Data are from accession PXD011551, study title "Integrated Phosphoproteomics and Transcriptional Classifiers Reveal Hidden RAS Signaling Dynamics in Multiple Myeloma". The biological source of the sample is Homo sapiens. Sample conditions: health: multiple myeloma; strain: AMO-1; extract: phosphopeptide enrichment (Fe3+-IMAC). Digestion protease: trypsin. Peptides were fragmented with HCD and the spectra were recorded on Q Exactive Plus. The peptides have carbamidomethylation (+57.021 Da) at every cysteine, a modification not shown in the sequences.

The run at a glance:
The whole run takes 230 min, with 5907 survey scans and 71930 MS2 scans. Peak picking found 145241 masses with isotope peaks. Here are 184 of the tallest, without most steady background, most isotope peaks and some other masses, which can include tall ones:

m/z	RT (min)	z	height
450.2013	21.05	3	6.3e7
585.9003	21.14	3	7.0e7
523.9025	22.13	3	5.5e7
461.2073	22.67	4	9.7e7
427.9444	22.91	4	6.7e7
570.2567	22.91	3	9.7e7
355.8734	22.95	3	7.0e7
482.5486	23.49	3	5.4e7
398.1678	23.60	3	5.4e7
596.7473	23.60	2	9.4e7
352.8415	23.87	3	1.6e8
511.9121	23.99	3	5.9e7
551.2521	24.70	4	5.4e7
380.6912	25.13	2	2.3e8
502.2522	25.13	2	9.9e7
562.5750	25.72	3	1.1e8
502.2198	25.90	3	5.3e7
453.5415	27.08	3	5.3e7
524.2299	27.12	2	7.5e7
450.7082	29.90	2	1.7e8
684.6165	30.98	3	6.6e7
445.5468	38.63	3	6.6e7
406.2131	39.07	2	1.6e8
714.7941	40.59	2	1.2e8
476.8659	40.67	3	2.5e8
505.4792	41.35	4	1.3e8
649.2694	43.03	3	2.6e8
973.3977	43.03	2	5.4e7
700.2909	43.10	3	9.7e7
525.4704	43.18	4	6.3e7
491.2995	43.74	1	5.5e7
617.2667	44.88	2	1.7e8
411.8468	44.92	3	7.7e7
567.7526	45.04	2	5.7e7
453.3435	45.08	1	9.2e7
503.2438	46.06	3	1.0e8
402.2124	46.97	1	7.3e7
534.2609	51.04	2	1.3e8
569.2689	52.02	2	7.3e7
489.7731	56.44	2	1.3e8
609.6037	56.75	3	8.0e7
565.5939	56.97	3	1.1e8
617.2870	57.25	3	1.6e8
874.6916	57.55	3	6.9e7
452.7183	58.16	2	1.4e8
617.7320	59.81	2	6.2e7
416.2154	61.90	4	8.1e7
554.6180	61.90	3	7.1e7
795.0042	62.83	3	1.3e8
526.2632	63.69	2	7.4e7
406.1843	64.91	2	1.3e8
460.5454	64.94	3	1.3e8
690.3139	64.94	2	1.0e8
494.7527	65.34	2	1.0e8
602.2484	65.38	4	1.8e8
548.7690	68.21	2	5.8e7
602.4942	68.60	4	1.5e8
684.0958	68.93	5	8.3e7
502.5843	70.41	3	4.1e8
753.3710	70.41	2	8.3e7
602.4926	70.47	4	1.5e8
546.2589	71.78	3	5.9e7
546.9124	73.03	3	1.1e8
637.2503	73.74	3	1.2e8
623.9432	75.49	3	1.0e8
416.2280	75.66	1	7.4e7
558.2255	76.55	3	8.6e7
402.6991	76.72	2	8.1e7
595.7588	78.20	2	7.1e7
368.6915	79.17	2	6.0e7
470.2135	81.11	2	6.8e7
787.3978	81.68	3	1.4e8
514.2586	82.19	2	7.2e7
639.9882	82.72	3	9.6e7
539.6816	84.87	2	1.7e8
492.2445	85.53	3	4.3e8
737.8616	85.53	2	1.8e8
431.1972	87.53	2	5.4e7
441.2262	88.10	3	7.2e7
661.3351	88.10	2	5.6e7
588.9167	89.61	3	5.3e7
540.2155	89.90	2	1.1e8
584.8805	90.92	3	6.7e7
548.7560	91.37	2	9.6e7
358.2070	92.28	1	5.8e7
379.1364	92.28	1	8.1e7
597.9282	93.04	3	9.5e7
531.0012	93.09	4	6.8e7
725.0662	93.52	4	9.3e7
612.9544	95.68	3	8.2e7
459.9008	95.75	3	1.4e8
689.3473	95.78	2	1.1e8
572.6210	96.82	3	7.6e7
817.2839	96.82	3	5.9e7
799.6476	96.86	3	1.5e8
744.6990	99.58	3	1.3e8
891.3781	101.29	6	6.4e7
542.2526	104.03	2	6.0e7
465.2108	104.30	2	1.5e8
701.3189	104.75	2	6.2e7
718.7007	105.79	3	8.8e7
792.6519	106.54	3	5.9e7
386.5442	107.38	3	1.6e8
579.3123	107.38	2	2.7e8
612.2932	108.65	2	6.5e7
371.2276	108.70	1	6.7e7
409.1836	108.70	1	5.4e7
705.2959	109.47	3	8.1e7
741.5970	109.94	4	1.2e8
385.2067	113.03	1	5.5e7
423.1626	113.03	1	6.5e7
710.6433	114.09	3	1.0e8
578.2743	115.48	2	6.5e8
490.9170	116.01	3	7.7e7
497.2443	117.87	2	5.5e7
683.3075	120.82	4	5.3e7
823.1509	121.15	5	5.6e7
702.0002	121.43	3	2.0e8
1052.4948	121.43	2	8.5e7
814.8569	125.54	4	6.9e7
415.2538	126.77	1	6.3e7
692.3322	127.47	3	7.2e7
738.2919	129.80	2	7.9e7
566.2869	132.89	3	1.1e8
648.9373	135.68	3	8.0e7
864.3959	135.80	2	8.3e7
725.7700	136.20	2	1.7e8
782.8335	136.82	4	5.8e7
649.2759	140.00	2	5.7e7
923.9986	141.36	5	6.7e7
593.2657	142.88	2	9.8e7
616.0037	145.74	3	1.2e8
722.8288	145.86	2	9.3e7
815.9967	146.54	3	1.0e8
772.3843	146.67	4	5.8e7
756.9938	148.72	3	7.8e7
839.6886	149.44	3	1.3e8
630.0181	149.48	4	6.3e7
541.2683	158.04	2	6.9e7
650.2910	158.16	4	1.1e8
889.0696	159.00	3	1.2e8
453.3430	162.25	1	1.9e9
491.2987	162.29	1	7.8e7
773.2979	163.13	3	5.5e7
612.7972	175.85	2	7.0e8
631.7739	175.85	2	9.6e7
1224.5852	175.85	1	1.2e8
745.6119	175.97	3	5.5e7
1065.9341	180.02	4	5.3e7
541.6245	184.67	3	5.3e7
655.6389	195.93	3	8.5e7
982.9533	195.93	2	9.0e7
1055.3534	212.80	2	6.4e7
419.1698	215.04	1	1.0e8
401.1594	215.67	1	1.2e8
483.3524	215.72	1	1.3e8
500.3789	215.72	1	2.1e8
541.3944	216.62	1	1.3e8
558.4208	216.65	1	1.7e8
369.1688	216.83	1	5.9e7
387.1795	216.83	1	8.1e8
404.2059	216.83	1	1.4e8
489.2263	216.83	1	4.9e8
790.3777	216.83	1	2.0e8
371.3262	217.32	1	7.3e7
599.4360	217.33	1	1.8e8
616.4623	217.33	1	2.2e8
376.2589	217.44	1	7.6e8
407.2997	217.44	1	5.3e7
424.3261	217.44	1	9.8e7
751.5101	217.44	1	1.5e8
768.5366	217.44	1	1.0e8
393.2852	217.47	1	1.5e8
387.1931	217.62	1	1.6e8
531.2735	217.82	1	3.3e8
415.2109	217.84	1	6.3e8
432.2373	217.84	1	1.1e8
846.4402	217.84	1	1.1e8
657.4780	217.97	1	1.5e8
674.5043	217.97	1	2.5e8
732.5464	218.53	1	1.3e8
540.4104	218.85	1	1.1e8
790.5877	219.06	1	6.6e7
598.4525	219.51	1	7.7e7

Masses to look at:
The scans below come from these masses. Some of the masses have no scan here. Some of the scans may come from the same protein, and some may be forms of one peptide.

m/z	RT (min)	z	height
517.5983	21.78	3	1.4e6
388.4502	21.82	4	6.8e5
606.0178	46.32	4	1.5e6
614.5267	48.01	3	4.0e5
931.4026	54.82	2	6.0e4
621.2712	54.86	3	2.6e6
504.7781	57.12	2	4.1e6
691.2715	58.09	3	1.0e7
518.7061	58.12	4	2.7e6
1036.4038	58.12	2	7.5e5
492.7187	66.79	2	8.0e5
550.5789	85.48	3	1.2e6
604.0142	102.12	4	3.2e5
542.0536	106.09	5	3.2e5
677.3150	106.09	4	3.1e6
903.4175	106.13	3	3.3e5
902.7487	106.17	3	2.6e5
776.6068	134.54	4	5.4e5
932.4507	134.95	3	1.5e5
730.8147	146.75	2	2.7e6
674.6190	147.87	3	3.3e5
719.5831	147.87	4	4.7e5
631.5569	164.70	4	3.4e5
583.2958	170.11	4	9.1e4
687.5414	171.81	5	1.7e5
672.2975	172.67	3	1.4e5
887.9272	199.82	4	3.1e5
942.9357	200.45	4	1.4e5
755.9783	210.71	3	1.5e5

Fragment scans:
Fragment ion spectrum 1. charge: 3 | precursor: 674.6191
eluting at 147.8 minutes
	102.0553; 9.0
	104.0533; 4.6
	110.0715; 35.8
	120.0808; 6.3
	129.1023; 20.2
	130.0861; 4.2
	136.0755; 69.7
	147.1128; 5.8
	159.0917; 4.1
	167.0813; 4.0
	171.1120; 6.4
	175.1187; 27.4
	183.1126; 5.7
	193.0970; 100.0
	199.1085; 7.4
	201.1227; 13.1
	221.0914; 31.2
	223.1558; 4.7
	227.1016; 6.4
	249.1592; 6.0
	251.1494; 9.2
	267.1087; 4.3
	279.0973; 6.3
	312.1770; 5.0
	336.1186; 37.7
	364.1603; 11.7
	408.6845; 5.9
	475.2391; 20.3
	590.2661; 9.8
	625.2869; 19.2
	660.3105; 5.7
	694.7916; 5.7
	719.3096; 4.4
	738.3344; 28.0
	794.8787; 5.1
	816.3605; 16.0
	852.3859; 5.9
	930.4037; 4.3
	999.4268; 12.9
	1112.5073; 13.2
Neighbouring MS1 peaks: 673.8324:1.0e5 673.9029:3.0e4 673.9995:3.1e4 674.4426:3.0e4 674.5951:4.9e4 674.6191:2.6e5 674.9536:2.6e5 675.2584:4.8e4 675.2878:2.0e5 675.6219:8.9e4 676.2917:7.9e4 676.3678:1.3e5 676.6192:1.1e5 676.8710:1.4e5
Peptide call: GYDLPEHIS(ph)NPEDYHR
Confidence: high, 99%
Not ruled out: -
Matched peaks:
- 102.0553: immonium E
- 110.0715: immonium H
- 136.0755: immonium Y
- 175.1187: y1
- 193.0970: a2
- 199.1085: internal-PE-CO
- 221.0914: b2
- 223.1558: internal-HI-CO
- 227.1016: internal-PE
- 251.1494: internal-HI
- 267.1087: internal-EH
- 279.0973: internal-YD
- 312.1770: y2
- 336.1186: b3
- 364.1603: internal-PEH
- 408.6845: y6++
- 475.2391: y3
- 590.2661: y4
- 625.2869: y10-H3PO4++
- 719.3096: y5
- 738.3344: y12-H3PO4++
- 794.8787: y13-H3PO4++
- 816.3605: y6
- 852.3859: y14-H3PO4++
- 930.4037: y7
- 999.4268: y8-H3PO4
- 1112.5073: y9-H3PO4

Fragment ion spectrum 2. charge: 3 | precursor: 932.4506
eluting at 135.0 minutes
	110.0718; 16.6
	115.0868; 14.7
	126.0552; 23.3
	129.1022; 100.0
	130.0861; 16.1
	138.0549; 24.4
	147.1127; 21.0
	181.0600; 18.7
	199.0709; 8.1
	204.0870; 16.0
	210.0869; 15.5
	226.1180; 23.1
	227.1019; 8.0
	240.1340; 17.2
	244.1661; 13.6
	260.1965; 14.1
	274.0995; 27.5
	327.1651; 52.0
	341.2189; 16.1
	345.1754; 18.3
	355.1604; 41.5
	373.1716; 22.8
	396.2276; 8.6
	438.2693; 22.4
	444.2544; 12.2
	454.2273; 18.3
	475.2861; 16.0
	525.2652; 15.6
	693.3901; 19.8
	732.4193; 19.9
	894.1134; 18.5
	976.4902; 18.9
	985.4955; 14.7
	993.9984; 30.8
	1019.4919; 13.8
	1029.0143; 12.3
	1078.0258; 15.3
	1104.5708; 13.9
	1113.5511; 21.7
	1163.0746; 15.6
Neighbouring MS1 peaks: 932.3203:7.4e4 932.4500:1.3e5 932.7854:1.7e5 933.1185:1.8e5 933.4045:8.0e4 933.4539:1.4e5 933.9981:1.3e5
Peptide call: ESGVVAVS(ph)PEKSESPQKEDGLSSQLK
Confidence: fairly high, 85%
Not ruled out: -
Matched peaks:
- 129.1022: y1-H2O
- 130.0861: y1-NH3
- 147.1127: y1
- 199.0709: b2-H2O
- 260.1965: y2
- 274.0995: b3
- 345.1754: a4
- 355.1604: b4-H2O
- 373.1716: b4
- 454.2273: b5-H2O
- 475.2861: y4
- 525.2652: b6-H2O
- 732.4193: y7
- 976.4902: y9
- 985.4955: y18-NH3++
- 993.9984: y18++
- 1104.5708: y10
- 1113.5511: y21-H3PO4++

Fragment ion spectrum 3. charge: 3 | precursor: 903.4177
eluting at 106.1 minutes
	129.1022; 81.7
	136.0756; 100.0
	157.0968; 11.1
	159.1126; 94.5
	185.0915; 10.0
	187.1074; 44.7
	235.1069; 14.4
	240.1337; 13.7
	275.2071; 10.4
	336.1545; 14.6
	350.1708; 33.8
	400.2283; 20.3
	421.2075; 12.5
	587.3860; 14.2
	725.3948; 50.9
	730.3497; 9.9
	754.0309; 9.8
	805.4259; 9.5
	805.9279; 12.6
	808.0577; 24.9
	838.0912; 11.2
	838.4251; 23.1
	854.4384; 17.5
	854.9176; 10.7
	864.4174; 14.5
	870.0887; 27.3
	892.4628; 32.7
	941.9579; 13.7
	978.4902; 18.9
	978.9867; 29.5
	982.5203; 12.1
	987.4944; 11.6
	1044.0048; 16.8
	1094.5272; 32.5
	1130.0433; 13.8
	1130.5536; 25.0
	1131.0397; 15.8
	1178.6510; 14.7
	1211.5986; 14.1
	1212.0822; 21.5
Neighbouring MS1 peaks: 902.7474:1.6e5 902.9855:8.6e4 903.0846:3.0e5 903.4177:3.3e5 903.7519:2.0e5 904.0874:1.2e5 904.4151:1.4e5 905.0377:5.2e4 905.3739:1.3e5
Peptide call: SVYATMGDHENRS(ph)PVKEPVEQPR isolated at M+2
Confidence: high, 99%
Not ruled out: -
Matched peaks:
- 136.0756: immonium Y
- 159.1126: a2
- 187.1074: b2
- 235.1069: internal-YA
- 336.1545: internal-YAT
- 350.1708: b3
- 400.2283: y3
- 421.2075: b4
- 725.3948: y6
- 854.4384: y7
- 864.4174: y14-NH3++
- 870.0887: precursor-H3PO4+++
- 892.4628: y15-H3PO4++
- 978.4902: y17-H3PO4++
- 978.9867: y17-H3PO4++ isotope
- 982.5203: y8
- 1044.0048: y18-H3PO4++
- 1094.5272: y19-H3PO4++
- 1130.0433: y20-H3PO4++
- 1130.5536: y20-H3PO4++ isotope
- 1178.6510: y10

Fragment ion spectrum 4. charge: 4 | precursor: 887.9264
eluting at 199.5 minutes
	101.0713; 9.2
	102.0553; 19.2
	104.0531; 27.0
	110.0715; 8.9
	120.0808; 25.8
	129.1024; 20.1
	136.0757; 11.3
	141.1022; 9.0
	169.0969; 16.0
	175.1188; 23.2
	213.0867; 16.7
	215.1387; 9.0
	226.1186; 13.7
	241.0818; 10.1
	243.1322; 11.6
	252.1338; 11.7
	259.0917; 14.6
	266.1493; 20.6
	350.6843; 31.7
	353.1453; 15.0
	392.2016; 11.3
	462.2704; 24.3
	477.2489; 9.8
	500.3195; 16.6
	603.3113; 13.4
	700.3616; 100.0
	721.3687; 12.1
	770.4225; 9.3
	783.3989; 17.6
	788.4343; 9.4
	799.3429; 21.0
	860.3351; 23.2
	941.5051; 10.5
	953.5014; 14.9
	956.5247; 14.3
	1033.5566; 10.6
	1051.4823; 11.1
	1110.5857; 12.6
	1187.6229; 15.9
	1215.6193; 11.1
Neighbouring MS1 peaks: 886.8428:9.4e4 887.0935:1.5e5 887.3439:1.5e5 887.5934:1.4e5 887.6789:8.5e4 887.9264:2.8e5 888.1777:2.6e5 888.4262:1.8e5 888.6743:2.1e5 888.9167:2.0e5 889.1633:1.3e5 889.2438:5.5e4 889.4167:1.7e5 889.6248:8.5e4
Peptide call: no reliable match

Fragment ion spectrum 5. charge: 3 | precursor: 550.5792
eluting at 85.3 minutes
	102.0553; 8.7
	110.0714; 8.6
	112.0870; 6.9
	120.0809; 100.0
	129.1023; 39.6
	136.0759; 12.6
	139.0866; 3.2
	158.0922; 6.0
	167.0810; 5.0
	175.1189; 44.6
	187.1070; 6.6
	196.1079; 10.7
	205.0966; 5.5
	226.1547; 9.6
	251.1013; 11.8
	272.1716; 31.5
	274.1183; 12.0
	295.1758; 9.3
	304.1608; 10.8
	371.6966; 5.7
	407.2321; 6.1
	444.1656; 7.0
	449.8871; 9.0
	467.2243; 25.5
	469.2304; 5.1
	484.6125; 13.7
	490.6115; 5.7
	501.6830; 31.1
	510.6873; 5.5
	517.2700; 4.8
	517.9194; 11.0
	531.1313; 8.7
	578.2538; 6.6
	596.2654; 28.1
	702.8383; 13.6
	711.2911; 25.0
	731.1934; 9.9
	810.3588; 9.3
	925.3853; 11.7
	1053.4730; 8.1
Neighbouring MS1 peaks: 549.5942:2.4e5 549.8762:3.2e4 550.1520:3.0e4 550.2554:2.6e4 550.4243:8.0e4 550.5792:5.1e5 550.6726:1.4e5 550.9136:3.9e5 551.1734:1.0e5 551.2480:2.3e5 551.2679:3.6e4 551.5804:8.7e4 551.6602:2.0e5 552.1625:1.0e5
Peptide call: FGS(ph)PKKDVDEYER
Confidence: high, 99%
Not ruled out: -
Matched peaks:
- 102.0553: immonium E
- 112.0870: immonium R-NH3
- 120.0809: immonium F
- 136.0759: immonium Y
- 158.0922: y1-NH3
- 175.1189: y1
- 205.0966: b2
- 226.1547: internal-PK
- 274.1183: b3-H3PO4
- 304.1608: y2
- 371.6966: b7-H3PO4++
- 467.2243: y3
- 517.9194: precursor-H3PO4+++
- 578.2538: y4-H2O
- 596.2654: y4
- 702.8383: y12-H3PO4++
- 711.2911: y5
- 810.3588: y6
- 925.3853: y7
- 1053.4730: y8

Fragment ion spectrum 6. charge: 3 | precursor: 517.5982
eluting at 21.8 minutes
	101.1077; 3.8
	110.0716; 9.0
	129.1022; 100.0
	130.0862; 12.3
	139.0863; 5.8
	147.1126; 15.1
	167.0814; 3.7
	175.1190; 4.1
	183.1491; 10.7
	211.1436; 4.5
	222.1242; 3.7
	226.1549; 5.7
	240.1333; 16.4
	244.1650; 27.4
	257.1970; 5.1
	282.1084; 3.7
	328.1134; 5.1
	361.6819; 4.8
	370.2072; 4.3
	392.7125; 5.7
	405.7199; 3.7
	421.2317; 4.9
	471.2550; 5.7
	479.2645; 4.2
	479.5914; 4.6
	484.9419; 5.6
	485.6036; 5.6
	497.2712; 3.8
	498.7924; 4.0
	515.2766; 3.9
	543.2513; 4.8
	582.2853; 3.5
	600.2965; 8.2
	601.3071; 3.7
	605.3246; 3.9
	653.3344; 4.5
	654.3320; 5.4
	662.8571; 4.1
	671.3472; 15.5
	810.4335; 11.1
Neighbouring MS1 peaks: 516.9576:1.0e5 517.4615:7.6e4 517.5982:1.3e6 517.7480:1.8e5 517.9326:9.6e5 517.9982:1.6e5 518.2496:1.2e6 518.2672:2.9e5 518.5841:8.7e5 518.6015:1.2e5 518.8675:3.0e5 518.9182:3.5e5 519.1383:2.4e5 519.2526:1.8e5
Peptide call: KEEKKPIETGS(ph)PK
Confidence: fairly high, 90%
Not ruled out: KEEKKPIET(ph)GSPK, very low, 10%
Matched peaks for the leading candidate:
- 101.1077: a1
- 129.1022: y1-H2O
- 130.0862: y1-NH3
- 147.1126: y1
- 226.1549: y2-H2O
- 240.1333: b2-H2O
- 244.1650: y2
- 370.2072: y4-H3PO4
- 405.7199: y8-H3PO4++
- 471.2550: y5-H3PO4
- 484.9419: precursor-H3PO4+++
- 497.2712: b4-H2O
- 515.2766: b4
- 600.2965: y6-H3PO4
- 605.3246: b11-H3PO4++
- 662.8571: y12-H3PO4++
- 810.4335: y8-H3PO4

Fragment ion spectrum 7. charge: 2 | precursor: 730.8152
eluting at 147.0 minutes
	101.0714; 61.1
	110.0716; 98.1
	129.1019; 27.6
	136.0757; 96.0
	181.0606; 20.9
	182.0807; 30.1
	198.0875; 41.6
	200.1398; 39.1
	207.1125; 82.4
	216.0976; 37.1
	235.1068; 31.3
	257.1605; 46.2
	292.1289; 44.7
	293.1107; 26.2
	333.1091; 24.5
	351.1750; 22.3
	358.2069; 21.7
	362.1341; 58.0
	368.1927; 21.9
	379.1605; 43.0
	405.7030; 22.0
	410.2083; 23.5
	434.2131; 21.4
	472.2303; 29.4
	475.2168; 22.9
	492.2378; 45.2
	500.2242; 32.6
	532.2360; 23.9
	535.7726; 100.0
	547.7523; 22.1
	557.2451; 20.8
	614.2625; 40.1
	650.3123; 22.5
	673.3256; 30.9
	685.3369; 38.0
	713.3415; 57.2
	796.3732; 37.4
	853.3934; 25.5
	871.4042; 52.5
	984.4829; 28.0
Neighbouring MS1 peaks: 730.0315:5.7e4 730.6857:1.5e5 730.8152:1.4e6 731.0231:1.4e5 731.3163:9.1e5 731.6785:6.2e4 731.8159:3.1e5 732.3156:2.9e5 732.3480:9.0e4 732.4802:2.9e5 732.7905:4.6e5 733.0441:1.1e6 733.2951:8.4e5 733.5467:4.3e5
Peptide call: AYQHGGVTGLS(ph)QY
Confidence: high, 99%
Not ruled out: -
Matched peaks:
- 101.0714: immonium Q
- 110.0716: immonium H
- 136.0757: immonium Y
- 182.0807: y1
- 207.1125: a2
- 235.1068: b2
- 292.1289: y2-H2O
- 293.1107: y2-NH3
- 351.1750: internal-HGGV
- 379.1605: y3-H3PO4
- 472.2303: a4
- 500.2242: b4
- 557.2451: b5
- 614.2625: b6
- 650.3123: y6-H3PO4
- 685.3369: a7
- 713.3415: b7
- 796.3732: b8-H2O
- 853.3934: b9-H2O
- 871.4042: b9
- 984.4829: b10

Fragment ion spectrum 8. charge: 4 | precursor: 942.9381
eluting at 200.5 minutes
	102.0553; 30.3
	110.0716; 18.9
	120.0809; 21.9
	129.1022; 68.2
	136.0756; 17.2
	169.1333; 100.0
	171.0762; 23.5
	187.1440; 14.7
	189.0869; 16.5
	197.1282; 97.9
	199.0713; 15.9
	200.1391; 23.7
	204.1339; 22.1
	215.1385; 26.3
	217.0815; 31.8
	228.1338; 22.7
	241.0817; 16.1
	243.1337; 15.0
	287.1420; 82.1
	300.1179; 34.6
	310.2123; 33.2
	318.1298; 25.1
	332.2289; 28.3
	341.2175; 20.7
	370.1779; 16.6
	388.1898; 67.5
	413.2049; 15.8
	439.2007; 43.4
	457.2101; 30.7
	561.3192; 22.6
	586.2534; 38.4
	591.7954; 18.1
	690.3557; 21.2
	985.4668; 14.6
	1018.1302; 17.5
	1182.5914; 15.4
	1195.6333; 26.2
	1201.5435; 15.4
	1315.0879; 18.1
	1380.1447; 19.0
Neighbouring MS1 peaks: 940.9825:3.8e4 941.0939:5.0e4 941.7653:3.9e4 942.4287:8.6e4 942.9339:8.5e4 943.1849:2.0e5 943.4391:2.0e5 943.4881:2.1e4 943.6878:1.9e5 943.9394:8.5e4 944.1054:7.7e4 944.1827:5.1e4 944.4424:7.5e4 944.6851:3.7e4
Peptide call: (ac)-MITSELPVLQDSTNETTAHSDAGSELEET(ph)EVKGK
Confidence: very low, 10%
Not ruled out: (ac)-MITSELPVLQDS(ph)TNETTAHSDAGSELEETEVKGK, very low, 10%; (ac)-MITSELPVLQDSTNETTAHSDAGS(ph)ELEETEVKGK, very low, 10%; (ac)-MITSELPVLQDSTNETTAHS(ph)DAGSELEETEVKGK, very low, 5%
Matched peaks for the leading candidate:
- 102.0553: immonium E
- 110.0716: immonium H
- 129.1022: y1-H2O
- 204.1339: y2
- 287.1420: b2
- 300.1179: internal-TSE-H2O
- 310.2123: internal-LPV
- 318.1298: internal-TSE
- 332.2289: y3
- 341.2175: internal-VLQ
- 370.1779: b3-H2O
- 388.1898: b3
- 457.2101: b4-H2O
- 586.2534: b5-H2O
- 1018.1302: y28+++
- 1201.5435: y23-H3PO4++

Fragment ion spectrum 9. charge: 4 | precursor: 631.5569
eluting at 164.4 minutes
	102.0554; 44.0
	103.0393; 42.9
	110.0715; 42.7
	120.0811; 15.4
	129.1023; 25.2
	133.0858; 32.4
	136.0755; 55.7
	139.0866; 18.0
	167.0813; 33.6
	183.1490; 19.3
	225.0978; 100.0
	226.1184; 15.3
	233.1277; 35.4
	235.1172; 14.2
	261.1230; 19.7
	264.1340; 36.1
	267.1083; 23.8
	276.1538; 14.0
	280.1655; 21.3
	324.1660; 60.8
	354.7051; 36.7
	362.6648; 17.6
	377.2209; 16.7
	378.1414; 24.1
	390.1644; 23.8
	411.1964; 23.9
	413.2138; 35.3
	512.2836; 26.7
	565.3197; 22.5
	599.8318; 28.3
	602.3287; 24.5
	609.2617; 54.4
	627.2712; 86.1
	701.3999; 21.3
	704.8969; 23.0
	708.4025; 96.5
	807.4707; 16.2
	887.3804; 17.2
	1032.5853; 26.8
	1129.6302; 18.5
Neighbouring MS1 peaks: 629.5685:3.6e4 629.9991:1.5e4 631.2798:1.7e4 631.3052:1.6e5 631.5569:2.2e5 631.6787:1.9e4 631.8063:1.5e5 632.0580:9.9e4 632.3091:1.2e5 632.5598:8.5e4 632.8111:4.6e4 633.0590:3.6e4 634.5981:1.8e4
Peptide call: SHVSSEPYEPIS(ph)PPQVPVVHEK isolated at M+1
Confidence: fairly high, 90%
Not ruled out: -
Matched peaks:
- 102.0554: immonium E
- 110.0715: immonium H
- 129.1023: y1-H2O
- 136.0755: immonium Y
- 225.0978: b2
- 226.1184: internal-PQ
- 233.1277: internal-PY-CO
- 261.1230: internal-PY
- 267.1083: internal-HE
- 276.1538: y2
- 324.1660: b3
- 354.7051: y6++
- 362.6648: b7++
- 377.2209: y10+++
- 378.1414: internal-PIS(ph)
- 390.1644: internal-EPY
- 411.1964: b4
- 413.2138: y3
- 512.2836: y4
- 565.3197: y10++
- 599.8318: y11-H3PO4++
- 609.2617: b6-H2O
- 627.2712: b6
- 704.8969: y13-H3PO4++
- 708.4025: y6
- 807.4707: y7
- 887.3804: b8
- 1032.5853: y9
- 1129.6302: y10

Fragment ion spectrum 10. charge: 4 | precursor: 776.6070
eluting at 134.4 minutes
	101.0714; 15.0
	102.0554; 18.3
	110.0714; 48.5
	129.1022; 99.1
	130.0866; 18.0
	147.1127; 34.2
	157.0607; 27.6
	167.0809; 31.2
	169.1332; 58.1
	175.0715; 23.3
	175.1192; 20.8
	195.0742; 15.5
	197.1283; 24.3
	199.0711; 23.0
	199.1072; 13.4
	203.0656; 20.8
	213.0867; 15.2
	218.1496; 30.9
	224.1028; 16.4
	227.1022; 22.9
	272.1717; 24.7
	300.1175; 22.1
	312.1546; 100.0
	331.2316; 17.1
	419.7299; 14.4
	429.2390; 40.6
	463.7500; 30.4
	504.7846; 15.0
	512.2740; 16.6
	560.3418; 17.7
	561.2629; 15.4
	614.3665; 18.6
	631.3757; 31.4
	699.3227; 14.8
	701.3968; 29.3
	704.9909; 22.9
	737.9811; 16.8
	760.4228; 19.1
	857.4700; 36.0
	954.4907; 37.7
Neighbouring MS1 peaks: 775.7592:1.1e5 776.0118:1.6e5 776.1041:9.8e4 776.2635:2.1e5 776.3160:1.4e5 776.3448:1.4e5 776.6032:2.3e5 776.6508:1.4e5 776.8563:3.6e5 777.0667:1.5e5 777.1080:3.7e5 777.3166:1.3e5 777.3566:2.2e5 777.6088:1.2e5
Peptide call: SDPVDPDKEPEKEDVSASGPS(ph)PEATQLAK
Confidence: fairly high, 85%
Not ruled out: -
Matched peaks:
- 101.0714: immonium Q
- 102.0554: immonium E
- 129.1022: y1-H2O
- 130.0866: y1-NH3
- 147.1127: y1
- 175.0715: a2
- 203.0656: b2
- 218.1496: y2
- 300.1175: b3
- 312.1546: internal-DPV
- 331.2316: y3
- 429.2390: y8++
- 463.7500: y9-H3PO4++
- 512.2740: y10-H3PO4++
- 560.3418: y5
- 561.2629: y10++
- 631.3757: y6
- 760.4228: y7
- 857.4700: y8

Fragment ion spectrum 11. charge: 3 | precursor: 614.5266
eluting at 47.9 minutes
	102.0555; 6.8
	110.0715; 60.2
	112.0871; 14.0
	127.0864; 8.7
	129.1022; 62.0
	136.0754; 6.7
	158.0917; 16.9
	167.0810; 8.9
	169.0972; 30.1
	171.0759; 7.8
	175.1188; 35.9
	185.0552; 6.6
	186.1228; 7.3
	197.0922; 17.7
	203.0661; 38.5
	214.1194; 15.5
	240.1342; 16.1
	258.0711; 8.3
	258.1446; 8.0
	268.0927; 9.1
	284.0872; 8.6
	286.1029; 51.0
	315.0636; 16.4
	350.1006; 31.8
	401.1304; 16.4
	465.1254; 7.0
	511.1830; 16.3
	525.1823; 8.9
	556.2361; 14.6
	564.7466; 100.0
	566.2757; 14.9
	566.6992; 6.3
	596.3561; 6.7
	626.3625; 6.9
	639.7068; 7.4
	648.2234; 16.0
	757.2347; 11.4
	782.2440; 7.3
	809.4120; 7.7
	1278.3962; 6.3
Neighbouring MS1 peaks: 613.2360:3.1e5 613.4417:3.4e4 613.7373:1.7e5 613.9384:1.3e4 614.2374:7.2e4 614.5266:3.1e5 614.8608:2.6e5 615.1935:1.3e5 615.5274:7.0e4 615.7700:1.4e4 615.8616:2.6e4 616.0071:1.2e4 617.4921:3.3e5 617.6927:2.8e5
Peptide call: VNGDDHHEEDMDM(ox)S(ph)D
Confidence: medium, 70%
Not ruled out: VNGDDHHEEDM(ox)DMS(ph)D, very low, 20%
Matched peaks for the leading candidate:
- 102.0555: immonium E
- 110.0715: immonium H
- 186.1228: a2
- 197.0922: b2-NH3
- 203.0661: y2-H3PO4
- 214.1194: b2
- 350.1006: y3-H3PO4
- 465.1254: y4-H3PO4

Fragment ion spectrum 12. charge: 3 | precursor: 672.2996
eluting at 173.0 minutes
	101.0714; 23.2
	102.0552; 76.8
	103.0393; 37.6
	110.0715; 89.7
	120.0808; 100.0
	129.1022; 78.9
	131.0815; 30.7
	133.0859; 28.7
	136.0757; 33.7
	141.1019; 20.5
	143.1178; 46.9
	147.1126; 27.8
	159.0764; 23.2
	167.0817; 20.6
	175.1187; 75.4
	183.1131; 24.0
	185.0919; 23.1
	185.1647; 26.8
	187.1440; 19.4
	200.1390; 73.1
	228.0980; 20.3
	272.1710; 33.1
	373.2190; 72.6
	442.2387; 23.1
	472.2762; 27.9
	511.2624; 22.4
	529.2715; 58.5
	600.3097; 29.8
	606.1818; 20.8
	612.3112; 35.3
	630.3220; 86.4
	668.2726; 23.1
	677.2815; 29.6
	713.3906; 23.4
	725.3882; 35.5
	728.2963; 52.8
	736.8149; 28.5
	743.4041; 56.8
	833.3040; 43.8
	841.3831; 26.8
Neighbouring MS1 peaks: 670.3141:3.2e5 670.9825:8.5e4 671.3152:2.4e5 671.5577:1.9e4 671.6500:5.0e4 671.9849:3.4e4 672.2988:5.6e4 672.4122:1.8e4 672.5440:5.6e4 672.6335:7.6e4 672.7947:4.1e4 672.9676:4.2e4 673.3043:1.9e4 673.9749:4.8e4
Peptide call: NINM(ox)DNDLEVLTSS(ph)PTR
Confidence: fairly high, 95%
Not ruled out: -
Matched peaks:
- 102.0552: immonium E
- 175.1187: y1
- 200.1390: a2
- 373.2190: y3
- 442.2387: y4-H3PO4
- 529.2715: y5-H3PO4
- 630.3220: y6-H3PO4
- 728.2963: y6
- 743.4041: y7-H3PO4
- 833.3040: b7
- 841.3831: y7

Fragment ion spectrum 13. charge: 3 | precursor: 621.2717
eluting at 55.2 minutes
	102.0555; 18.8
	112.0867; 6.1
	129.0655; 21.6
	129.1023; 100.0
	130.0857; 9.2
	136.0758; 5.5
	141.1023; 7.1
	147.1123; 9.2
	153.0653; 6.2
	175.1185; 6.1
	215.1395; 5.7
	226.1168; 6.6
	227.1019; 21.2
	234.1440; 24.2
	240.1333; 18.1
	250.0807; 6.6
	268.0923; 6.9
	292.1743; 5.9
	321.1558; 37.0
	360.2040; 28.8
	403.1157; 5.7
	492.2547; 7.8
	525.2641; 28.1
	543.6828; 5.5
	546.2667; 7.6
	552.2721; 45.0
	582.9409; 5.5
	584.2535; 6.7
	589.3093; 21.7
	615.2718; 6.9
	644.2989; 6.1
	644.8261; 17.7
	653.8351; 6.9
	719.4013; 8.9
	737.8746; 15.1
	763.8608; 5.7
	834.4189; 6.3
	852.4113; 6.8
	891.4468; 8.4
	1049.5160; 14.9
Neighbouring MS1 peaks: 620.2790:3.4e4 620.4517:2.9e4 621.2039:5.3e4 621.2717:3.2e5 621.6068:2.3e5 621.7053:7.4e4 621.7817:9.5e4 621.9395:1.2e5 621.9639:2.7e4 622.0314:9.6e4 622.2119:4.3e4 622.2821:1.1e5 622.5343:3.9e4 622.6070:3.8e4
Peptide call: ECS(ph)VEKGTGDSLRESK
Confidence: high, 99%
Not ruled out: -
Matched peaks:
- 102.0555: a1
- 112.0867: immonium R-NH3
- 129.1023: y1-H2O
- 130.0857: y1-NH3
- 147.1123: y1
- 234.1440: y2
- 360.2040: y6++
- 525.2641: y10++
- 589.3093: y11++
- 615.2718: precursor-H2O+++
- 644.8261: y12-H2O++
- 653.8351: y12++
- 719.4013: y6
- 737.8746: y14-H3PO4++
- 834.4189: y7
- 891.4468: y8
- 1049.5160: y10

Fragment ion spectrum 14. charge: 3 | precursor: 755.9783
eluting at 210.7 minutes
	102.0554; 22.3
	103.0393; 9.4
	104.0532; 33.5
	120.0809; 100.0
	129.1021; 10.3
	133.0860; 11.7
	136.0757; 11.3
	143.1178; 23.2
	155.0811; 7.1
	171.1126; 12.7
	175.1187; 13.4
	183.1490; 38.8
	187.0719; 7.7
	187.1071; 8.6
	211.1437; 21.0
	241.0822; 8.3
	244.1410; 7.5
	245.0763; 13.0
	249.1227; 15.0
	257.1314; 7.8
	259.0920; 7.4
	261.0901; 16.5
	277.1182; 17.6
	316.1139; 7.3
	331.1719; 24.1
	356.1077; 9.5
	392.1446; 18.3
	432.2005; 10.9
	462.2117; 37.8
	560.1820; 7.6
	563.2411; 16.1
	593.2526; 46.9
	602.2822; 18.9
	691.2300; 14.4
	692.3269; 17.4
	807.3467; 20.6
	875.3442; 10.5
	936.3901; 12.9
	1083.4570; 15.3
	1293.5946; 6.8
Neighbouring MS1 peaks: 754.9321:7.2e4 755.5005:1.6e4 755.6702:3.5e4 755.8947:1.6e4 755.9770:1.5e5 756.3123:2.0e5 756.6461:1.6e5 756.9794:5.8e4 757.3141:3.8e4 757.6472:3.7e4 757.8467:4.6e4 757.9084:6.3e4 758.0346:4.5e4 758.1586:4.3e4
Peptide call: GLMEEDAEPIFEDVMMSS(ph)R
Confidence: fairly high, 90%
Not ruled out: GLMEEDAEPIFEDVMMS(ph)SR, very low, 5%
Matched peaks for the leading candidate:
- 102.0554: immonium E
- 104.0532: immonium M
- 120.0809: immonium F
- 143.1178: a2
- 171.1126: b2
- 175.1187: y1
- 183.1490: internal-PI-CO
- 187.0719: internal-DA
- 211.1437: internal-PI
- 241.0822: internal-EE-H2O
- 244.1410: y2-H3PO4
- 245.0763: internal-ED
- 249.1227: internal-FE-CO
- 259.0920: internal-EE
- 261.0901: internal-ME
- 277.1182: internal-FE
- 316.1139: internal-EDA
- 331.1719: y3-H3PO4
- 392.1446: internal-FED
- 462.2117: y4-H3PO4
- 593.2526: y5-H3PO4
- 602.2822: internal-PIFED
- 691.2300: y5
- 692.3269: y6-H3PO4
- 807.3467: y7-H3PO4
- 875.3442: b8
- 936.3901: y8-H3PO4
- 1083.4570: y9-H3PO4
- 1293.5946: y11-H3PO4

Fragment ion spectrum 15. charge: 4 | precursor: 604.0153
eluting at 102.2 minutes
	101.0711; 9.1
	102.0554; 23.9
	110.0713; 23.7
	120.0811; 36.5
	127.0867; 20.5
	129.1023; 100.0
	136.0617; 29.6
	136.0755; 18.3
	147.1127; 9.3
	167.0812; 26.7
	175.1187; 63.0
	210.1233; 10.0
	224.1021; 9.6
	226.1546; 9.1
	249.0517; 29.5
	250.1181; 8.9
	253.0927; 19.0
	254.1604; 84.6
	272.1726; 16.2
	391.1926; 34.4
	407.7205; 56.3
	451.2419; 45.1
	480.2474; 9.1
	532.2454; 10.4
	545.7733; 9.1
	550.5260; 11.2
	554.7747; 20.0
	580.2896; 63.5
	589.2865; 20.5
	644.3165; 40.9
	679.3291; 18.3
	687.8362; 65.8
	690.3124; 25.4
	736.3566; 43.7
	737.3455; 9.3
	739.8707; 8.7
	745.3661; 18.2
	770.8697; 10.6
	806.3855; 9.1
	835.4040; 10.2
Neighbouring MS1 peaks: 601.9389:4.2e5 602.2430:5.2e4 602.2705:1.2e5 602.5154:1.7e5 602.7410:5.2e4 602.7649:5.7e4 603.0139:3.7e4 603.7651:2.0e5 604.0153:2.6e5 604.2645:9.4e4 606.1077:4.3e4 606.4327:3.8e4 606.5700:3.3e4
Peptide call: RPQS(ph)PGAS(ph)PSQAERLPSDSER isolated at M+1
Confidence: high, 99%
Not ruled out: -
Matched peaks:
- 101.0711: immonium Q
- 102.0554: immonium E
- 175.1187: y1
- 254.1604: b2
- 391.1926: y3
- 451.2419: b4-H3PO4
- 480.2474: y8++
- 580.2896: y10++
- 644.3165: y11++
- 687.8362: y12++
- 736.3566: y13++
- 770.8697: y14-H3PO4++
- 806.3855: y15-H3PO4++

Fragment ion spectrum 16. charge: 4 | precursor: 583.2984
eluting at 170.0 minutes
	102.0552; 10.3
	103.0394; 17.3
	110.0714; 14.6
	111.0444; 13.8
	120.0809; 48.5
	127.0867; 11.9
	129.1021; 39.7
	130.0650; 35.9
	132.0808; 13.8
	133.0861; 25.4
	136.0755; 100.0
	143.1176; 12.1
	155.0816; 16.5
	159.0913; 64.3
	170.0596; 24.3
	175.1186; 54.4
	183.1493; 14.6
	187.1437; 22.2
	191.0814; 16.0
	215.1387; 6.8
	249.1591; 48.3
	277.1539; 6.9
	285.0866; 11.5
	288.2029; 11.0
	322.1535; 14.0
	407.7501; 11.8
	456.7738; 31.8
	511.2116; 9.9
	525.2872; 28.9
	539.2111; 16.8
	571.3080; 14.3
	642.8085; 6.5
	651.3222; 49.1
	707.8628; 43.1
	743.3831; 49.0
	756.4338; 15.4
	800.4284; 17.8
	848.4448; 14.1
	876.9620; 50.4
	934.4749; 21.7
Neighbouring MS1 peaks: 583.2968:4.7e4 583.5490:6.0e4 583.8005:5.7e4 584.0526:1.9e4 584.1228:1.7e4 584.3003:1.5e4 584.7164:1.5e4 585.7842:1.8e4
Peptide call: IYWDGPLALCNDRPNKLER
Confidence: high, 99%
Not ruled out: -
Matched peaks:
- 102.0552: immonium E
- 127.0867: internal-GP-CO
- 136.0755: immonium Y
- 155.0816: internal-GP
- 159.0913: immonium W
- 175.1186: y1
- 249.1591: a2
- 277.1539: b2
- 456.7738: y7++
- 571.3080: y9++
- 642.8085: y10-NH3++
- 651.3222: y10++
- 707.8628: y11++
- 743.3831: y12++
- 756.4338: y6
- 848.4448: y14++
- 876.9620: y15++
- 934.4749: y16++

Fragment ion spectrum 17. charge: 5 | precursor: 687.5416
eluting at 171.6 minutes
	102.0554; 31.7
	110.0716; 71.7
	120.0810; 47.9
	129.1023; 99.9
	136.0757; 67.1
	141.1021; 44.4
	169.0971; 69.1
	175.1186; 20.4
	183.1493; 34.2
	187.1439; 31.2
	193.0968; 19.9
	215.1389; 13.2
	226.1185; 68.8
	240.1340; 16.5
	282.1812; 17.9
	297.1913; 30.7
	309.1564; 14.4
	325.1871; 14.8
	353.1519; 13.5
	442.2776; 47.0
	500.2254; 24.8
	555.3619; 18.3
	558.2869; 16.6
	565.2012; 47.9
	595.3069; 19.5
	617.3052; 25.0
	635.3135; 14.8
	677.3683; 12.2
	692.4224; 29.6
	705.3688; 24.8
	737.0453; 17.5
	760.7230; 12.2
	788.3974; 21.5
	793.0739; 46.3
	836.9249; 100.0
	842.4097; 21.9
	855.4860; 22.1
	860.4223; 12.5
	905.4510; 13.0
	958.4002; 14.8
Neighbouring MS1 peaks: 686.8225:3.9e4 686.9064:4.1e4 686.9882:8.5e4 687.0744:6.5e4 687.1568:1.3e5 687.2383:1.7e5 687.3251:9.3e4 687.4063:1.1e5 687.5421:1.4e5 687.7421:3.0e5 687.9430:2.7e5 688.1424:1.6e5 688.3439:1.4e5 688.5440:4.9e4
Peptide call: AST(ph)PQPAPAGVPALASQHPPEEEVHYHLPVAR
Confidence: medium, 65%
Not ruled out: AS(ph)TPQPAPAGVPALASQHPPEEEVHYHLPVAR, very low, 25%
Matched peaks for the leading candidate:
- 102.0554: immonium E
- 110.0716: immonium H
- 136.0757: immonium Y
- 141.1021: internal-PA-CO
- 169.0971: internal-PA
- 175.1186: y1
- 226.1185: internal-PQ
- 240.1340: internal-APA
- 282.1812: internal-PAL
- 325.1871: internal-PAGV
- 442.2776: y4
- 555.3619: y5
- 558.2869: y14+++
- 565.2012: b5
- 635.3135: b7-H3PO4
- 692.4224: y6
- 737.0453: y19+++
- 760.7230: y20+++
- 788.3974: y13++
- 793.0739: y21+++
- 836.9249: y14++
- 855.4860: y7
- 860.4223: b10-H3PO4
- 905.4510: y15++
- 958.4002: b10

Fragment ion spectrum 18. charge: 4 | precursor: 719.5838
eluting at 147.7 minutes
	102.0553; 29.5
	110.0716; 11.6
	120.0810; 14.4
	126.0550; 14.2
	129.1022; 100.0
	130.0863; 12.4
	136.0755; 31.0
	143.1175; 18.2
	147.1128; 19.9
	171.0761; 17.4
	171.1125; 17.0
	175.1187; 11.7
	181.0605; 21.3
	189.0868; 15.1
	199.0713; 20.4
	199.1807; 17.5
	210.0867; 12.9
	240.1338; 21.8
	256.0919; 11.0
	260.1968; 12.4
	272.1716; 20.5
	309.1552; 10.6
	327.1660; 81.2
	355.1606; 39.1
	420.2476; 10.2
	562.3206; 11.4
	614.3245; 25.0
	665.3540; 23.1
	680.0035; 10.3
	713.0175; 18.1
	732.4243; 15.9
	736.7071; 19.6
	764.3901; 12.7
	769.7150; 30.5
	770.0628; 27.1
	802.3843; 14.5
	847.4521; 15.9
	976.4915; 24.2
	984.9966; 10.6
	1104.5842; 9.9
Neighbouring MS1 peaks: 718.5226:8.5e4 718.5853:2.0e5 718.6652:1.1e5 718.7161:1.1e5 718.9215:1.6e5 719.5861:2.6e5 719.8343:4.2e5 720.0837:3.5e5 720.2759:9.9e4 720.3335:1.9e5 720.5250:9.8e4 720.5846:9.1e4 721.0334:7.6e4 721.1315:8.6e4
Relative to scan 2, the neutral mass is about 79.98 Da heavier. Shared peaks include scan 2's y1, y2, y7, y9 and y10.
Peptide call: ESGVVAVS(ph)PEKSES(ph)PQKEDGLSSQLK
Confidence: low, 60%
Not ruled out: ES(ph)GVVAVSPEKSES(ph)PQKEDGLSSQLK, very low, 15%; ESGVVAVS(ph)PEKS(ph)ESPQKEDGLSSQLK, very low, 10%
Matched peaks for the leading candidate:
- 102.0553: a1
- 129.1022: y1-H2O
- 130.0863: y1-NH3
- 147.1128: y1
- 189.0868: a2
- 199.0713: b2-H2O
- 256.0919: b3-H2O
- 260.1968: y2
- 355.1606: b4-H2O
- 562.3206: y5
- 665.3540: y12++
- 732.4243: y7
- 764.3901: y14-H3PO4++
- 847.4521: y8
- 976.4915: y9
- 984.9966: y18-H3PO4++
- 1104.5842: y10

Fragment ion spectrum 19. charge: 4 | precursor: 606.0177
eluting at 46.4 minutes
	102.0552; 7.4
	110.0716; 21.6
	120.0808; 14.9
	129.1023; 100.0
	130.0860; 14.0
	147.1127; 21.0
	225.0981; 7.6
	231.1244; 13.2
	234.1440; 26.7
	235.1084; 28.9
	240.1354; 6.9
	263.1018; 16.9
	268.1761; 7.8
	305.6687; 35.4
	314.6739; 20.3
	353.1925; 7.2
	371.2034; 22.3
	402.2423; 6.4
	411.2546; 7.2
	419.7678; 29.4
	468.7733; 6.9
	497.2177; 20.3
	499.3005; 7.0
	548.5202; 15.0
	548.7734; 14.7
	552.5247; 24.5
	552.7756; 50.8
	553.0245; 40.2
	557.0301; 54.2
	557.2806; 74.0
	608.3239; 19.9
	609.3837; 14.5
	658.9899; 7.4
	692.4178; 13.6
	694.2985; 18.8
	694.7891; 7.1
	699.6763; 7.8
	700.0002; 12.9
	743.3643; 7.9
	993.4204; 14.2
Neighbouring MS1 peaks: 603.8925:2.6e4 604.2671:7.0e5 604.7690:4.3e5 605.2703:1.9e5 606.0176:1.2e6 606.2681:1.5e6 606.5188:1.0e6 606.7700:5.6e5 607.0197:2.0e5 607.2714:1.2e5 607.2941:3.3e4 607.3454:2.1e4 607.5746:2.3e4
Peptide call: unassigned

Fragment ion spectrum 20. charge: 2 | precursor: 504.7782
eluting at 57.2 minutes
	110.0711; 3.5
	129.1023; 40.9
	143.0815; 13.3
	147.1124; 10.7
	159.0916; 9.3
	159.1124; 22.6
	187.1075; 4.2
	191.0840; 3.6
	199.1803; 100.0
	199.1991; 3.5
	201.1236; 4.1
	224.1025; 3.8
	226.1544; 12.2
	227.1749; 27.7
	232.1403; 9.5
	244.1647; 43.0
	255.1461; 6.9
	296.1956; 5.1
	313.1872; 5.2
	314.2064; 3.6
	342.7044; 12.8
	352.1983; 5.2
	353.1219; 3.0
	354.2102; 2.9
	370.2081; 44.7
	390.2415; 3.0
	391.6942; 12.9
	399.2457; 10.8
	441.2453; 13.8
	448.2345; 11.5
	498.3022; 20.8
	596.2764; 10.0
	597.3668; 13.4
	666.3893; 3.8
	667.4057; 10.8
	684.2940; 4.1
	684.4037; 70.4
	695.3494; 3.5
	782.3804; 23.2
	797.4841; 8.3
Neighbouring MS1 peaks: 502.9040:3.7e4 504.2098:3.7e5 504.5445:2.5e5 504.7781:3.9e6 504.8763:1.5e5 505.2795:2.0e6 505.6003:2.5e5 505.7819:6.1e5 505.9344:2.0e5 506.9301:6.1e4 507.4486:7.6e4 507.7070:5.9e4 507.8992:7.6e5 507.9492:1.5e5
Peptide call: LLSVKGS(ph)PK
Confidence: high, 99%
Not ruled out: -
Matched peaks:
- 129.1023: y1-H2O
- 147.1124: y1
- 159.1124: internal-SV-CO
- 187.1075: internal-SV
- 199.1803: a2
- 201.1236: internal-LS
- 226.1544: y2-H2O
- 227.1749: b2
- 244.1647: y2
- 296.1956: b3-H2O
- 313.1872: y3-H3PO4
- 314.2064: b3
- 342.7044: y7-H3PO4++
- 353.1219: internal-KGS(ph)
- 370.2081: y4-H3PO4
- 391.6942: y7++
- 399.2457: y8-H3PO4++
- 448.2345: y8++
- 498.3022: y5-H3PO4
- 596.2764: y5
- 597.3668: y6-H3PO4
- 667.4057: b7-H3PO4
- 684.4037: y7-H3PO4
- 695.3494: y6
- 782.3804: y7
- 797.4841: y8-H3PO4

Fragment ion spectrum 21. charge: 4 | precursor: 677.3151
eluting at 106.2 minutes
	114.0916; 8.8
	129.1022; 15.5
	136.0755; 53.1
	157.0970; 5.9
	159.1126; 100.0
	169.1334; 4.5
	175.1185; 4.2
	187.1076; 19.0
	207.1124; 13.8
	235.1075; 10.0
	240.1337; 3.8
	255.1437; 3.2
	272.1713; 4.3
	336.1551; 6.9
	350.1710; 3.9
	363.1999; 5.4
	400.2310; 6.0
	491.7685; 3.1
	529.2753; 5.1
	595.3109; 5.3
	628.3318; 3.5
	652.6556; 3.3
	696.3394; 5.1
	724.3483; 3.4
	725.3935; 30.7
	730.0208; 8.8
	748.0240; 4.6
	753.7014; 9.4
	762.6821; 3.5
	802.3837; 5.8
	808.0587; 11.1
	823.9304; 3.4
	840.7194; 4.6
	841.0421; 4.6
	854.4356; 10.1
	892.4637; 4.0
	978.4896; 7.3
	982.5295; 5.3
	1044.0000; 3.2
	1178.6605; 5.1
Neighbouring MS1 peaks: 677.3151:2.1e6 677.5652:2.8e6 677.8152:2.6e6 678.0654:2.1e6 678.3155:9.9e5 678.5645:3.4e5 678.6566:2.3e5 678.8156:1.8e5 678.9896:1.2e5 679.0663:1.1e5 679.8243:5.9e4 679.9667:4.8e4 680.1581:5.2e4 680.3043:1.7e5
Peptide call: SVYATMGDHENRS(ph)PVKEPVEQPR
Confidence: high, 99%
Not ruled out: -
Matched peaks:
- 136.0755: immonium Y
- 159.1126: a2
- 175.1185: y1
- 187.1076: b2
- 207.1124: internal-YA-CO
- 235.1075: internal-YA
- 255.1437: y2-NH3
- 272.1713: y2
- 336.1551: internal-YAT
- 350.1710: b3
- 363.1999: y6++
- 400.2310: y3
- 491.7685: y8++
- 529.2753: y4
- 725.3935: y6
- 762.6821: y19+++
- 823.9304: y14-H3PO4++
- 840.7194: y21+++
- 854.4356: y7
- 892.4637: y15-H3PO4++
- 978.4896: y17-H3PO4++
- 982.5295: y8
- 1044.0000: y18-H3PO4++
- 1178.6605: y10

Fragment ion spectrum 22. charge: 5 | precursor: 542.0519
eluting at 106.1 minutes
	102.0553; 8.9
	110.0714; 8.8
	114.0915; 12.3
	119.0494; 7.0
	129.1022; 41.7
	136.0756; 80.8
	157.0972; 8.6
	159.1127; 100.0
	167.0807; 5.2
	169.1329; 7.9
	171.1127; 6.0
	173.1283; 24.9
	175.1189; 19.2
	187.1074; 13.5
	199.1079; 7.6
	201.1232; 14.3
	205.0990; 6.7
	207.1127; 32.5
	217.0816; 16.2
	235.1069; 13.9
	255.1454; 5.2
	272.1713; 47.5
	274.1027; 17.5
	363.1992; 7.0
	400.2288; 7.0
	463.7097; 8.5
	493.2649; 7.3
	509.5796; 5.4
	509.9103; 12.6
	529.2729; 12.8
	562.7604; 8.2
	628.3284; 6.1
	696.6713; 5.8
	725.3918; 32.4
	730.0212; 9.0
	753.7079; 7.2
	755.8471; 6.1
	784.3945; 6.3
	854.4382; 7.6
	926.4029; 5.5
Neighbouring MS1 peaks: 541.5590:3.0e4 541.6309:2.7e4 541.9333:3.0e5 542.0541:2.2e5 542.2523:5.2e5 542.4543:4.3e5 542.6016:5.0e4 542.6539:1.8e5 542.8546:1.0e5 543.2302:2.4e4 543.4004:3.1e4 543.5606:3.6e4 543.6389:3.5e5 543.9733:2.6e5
The same neutral mass as scan 21, in a different charge state and at about the same time. The peaks in common include that scan's b2, y1, y2, y3, y4, y6, y6++ and y7.
Peptide call: SVYATMGDHENRS(ph)PVKEPVEQPR
Confidence: low, 60%
Not ruled out: SVYAT(ph)MGDHENRSPVKEPVEQPR, very low, 15%; SVY(ph)ATMGDHENRSPVKEPVEQPR, very low, 10%
Matched peaks for the leading candidate:
- 102.0553: immonium E
- 110.0714: immonium H
- 136.0756: immonium Y
- 159.1127: a2
- 175.1189: y1
- 187.1074: b2
- 207.1127: internal-YA-CO
- 235.1069: internal-YA
- 255.1454: y2-NH3
- 272.1713: y2
- 363.1992: y6++
- 400.2288: y3
- 529.2729: y4
- 725.3918: y6
- 854.4382: y7

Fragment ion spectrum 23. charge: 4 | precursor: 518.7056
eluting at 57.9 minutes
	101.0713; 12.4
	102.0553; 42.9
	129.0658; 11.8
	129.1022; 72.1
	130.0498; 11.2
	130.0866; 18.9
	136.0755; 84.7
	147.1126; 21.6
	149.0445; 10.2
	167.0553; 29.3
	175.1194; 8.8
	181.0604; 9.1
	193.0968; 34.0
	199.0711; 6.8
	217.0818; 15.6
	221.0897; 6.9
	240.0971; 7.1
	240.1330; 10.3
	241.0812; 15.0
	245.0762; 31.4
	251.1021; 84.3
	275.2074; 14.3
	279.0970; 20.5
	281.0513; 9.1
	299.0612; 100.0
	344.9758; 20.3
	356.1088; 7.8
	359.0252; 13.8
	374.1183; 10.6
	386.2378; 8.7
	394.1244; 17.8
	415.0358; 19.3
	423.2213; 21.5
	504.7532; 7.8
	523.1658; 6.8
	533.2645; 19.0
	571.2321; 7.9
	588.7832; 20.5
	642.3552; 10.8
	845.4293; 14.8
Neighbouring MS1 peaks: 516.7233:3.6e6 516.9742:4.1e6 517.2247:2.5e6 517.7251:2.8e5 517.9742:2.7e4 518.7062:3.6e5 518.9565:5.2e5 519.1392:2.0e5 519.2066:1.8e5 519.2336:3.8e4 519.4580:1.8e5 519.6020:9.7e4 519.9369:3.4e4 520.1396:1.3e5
Peptide call: DYDEEEQGYDS(ph)EKEKK
Confidence: high, 99%
Not ruled out: -
Matched peaks:
- 101.0713: immonium Q
- 102.0553: immonium E
- 129.1022: y1-H2O
- 130.0866: y1-NH3
- 136.0755: immonium Y
- 147.1126: y1
- 251.1021: a2
- 275.2074: y2
- 279.0970: b2
- 356.1088: internal-DEE-H2O
- 374.1183: internal-DEE
- 386.2378: y3-H2O
- 394.1244: b3
- 423.2213: y7-H3PO4++
- 504.7532: y8-H3PO4++
- 523.1658: b4
- 533.2645: y9-H3PO4++
- 845.4293: y7-H3PO4

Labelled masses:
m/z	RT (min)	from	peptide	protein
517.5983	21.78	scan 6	KEEKKPIETGS(ph)PK (site uncertain)	SRSF11
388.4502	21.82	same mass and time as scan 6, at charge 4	KEEKKPIETGS(ph)PK (site uncertain)	SRSF11
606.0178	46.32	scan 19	no label	-
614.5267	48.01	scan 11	VNGDDHHEEDMDM(ox)S(ph)D (site uncertain)	SRSF11
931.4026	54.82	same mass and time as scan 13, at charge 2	ECS(ph)VEKGTGDSLRESK	SRSF11
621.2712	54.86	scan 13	ECS(ph)VEKGTGDSLRESK	SRSF11
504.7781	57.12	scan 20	LLSVKGS(ph)PK	SPEN
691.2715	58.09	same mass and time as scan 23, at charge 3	DYDEEEQGYDS(ph)EKEKK	SRSF11
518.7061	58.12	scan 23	DYDEEEQGYDS(ph)EKEKK	SRSF11
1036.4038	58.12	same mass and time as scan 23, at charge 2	DYDEEEQGYDS(ph)EKEKK	SRSF11
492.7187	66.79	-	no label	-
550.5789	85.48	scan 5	FGS(ph)PKKDVDEYER	SPEN
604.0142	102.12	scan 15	RPQS(ph)PGAS(ph)PSQAERLPSDSER isolated at M+1	SPEN
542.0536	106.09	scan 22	SVYATMGDHENRS(ph)PVKEPVEQPR (site uncertain)	SPEN
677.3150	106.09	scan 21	SVYATMGDHENRS(ph)PVKEPVEQPR	SPEN
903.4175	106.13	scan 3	SVYATMGDHENRS(ph)PVKEPVEQPR isolated at M+2	SPEN
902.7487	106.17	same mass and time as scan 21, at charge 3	SVYATMGDHENRS(ph)PVKEPVEQPR	SPEN
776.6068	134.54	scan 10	SDPVDPDKEPEKEDVSASGPS(ph)PEATQLAK	SPEN
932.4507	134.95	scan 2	ESGVVAVS(ph)PEKSESPQKEDGLSSQLK	SPEN
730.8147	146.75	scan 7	AYQHGGVTGLS(ph)QY	UPF1
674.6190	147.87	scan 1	GYDLPEHIS(ph)NPEDYHR	IRF4
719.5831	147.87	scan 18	ESGVVAVS(ph)PEKSES(ph)PQKEDGLSSQLK (site uncertain)	SPEN
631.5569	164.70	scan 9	SHVSSEPYEPIS(ph)PPQVPVVHEK isolated at M+1	NCOR1
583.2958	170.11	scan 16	IYWDGPLALCNDRPNKLER	IRF4
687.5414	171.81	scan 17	AST(ph)PQPAPAGVPALASQHPPEEEVHYHLPVAR (site uncertain)	SPEN
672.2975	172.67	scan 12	NINM(ox)DNDLEVLTSS(ph)PTR	USP16
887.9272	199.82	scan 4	no label	-
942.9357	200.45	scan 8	(ac)-MITSELPVLQDSTNETTAHSDAGSELEET(ph)EVKGK (only a guess)	STAG1, if the peptide is right
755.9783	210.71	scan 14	GLMEEDAEPIFEDVMMSS(ph)R (site uncertain)	STAG1

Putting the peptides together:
- Scans 1 and 16: 2 peptides of Interferon regulatory factor 4 (IRF4, Q15306). These scans cover residues 334-352 and 427-442 of its 451 residues.
- Scans 2, 3, 5, 10, 15, 17, 18, 20, 21 and 22: 7 peptides of Msx2-interacting protein (SPEN, Q96T58). These scans cover residues 733-753, 1192-1204, 1281-1289, 1906-1928, 2113-2167 and 3137-3168 of its 3664 residues.
- Scans 6, 11, 13 and 23: 4 peptides of Serine/arginine-rich splicing factor 11 (SRSF11, Q05519). These scans cover residues 424-451 and 454-484 of its 484 residues.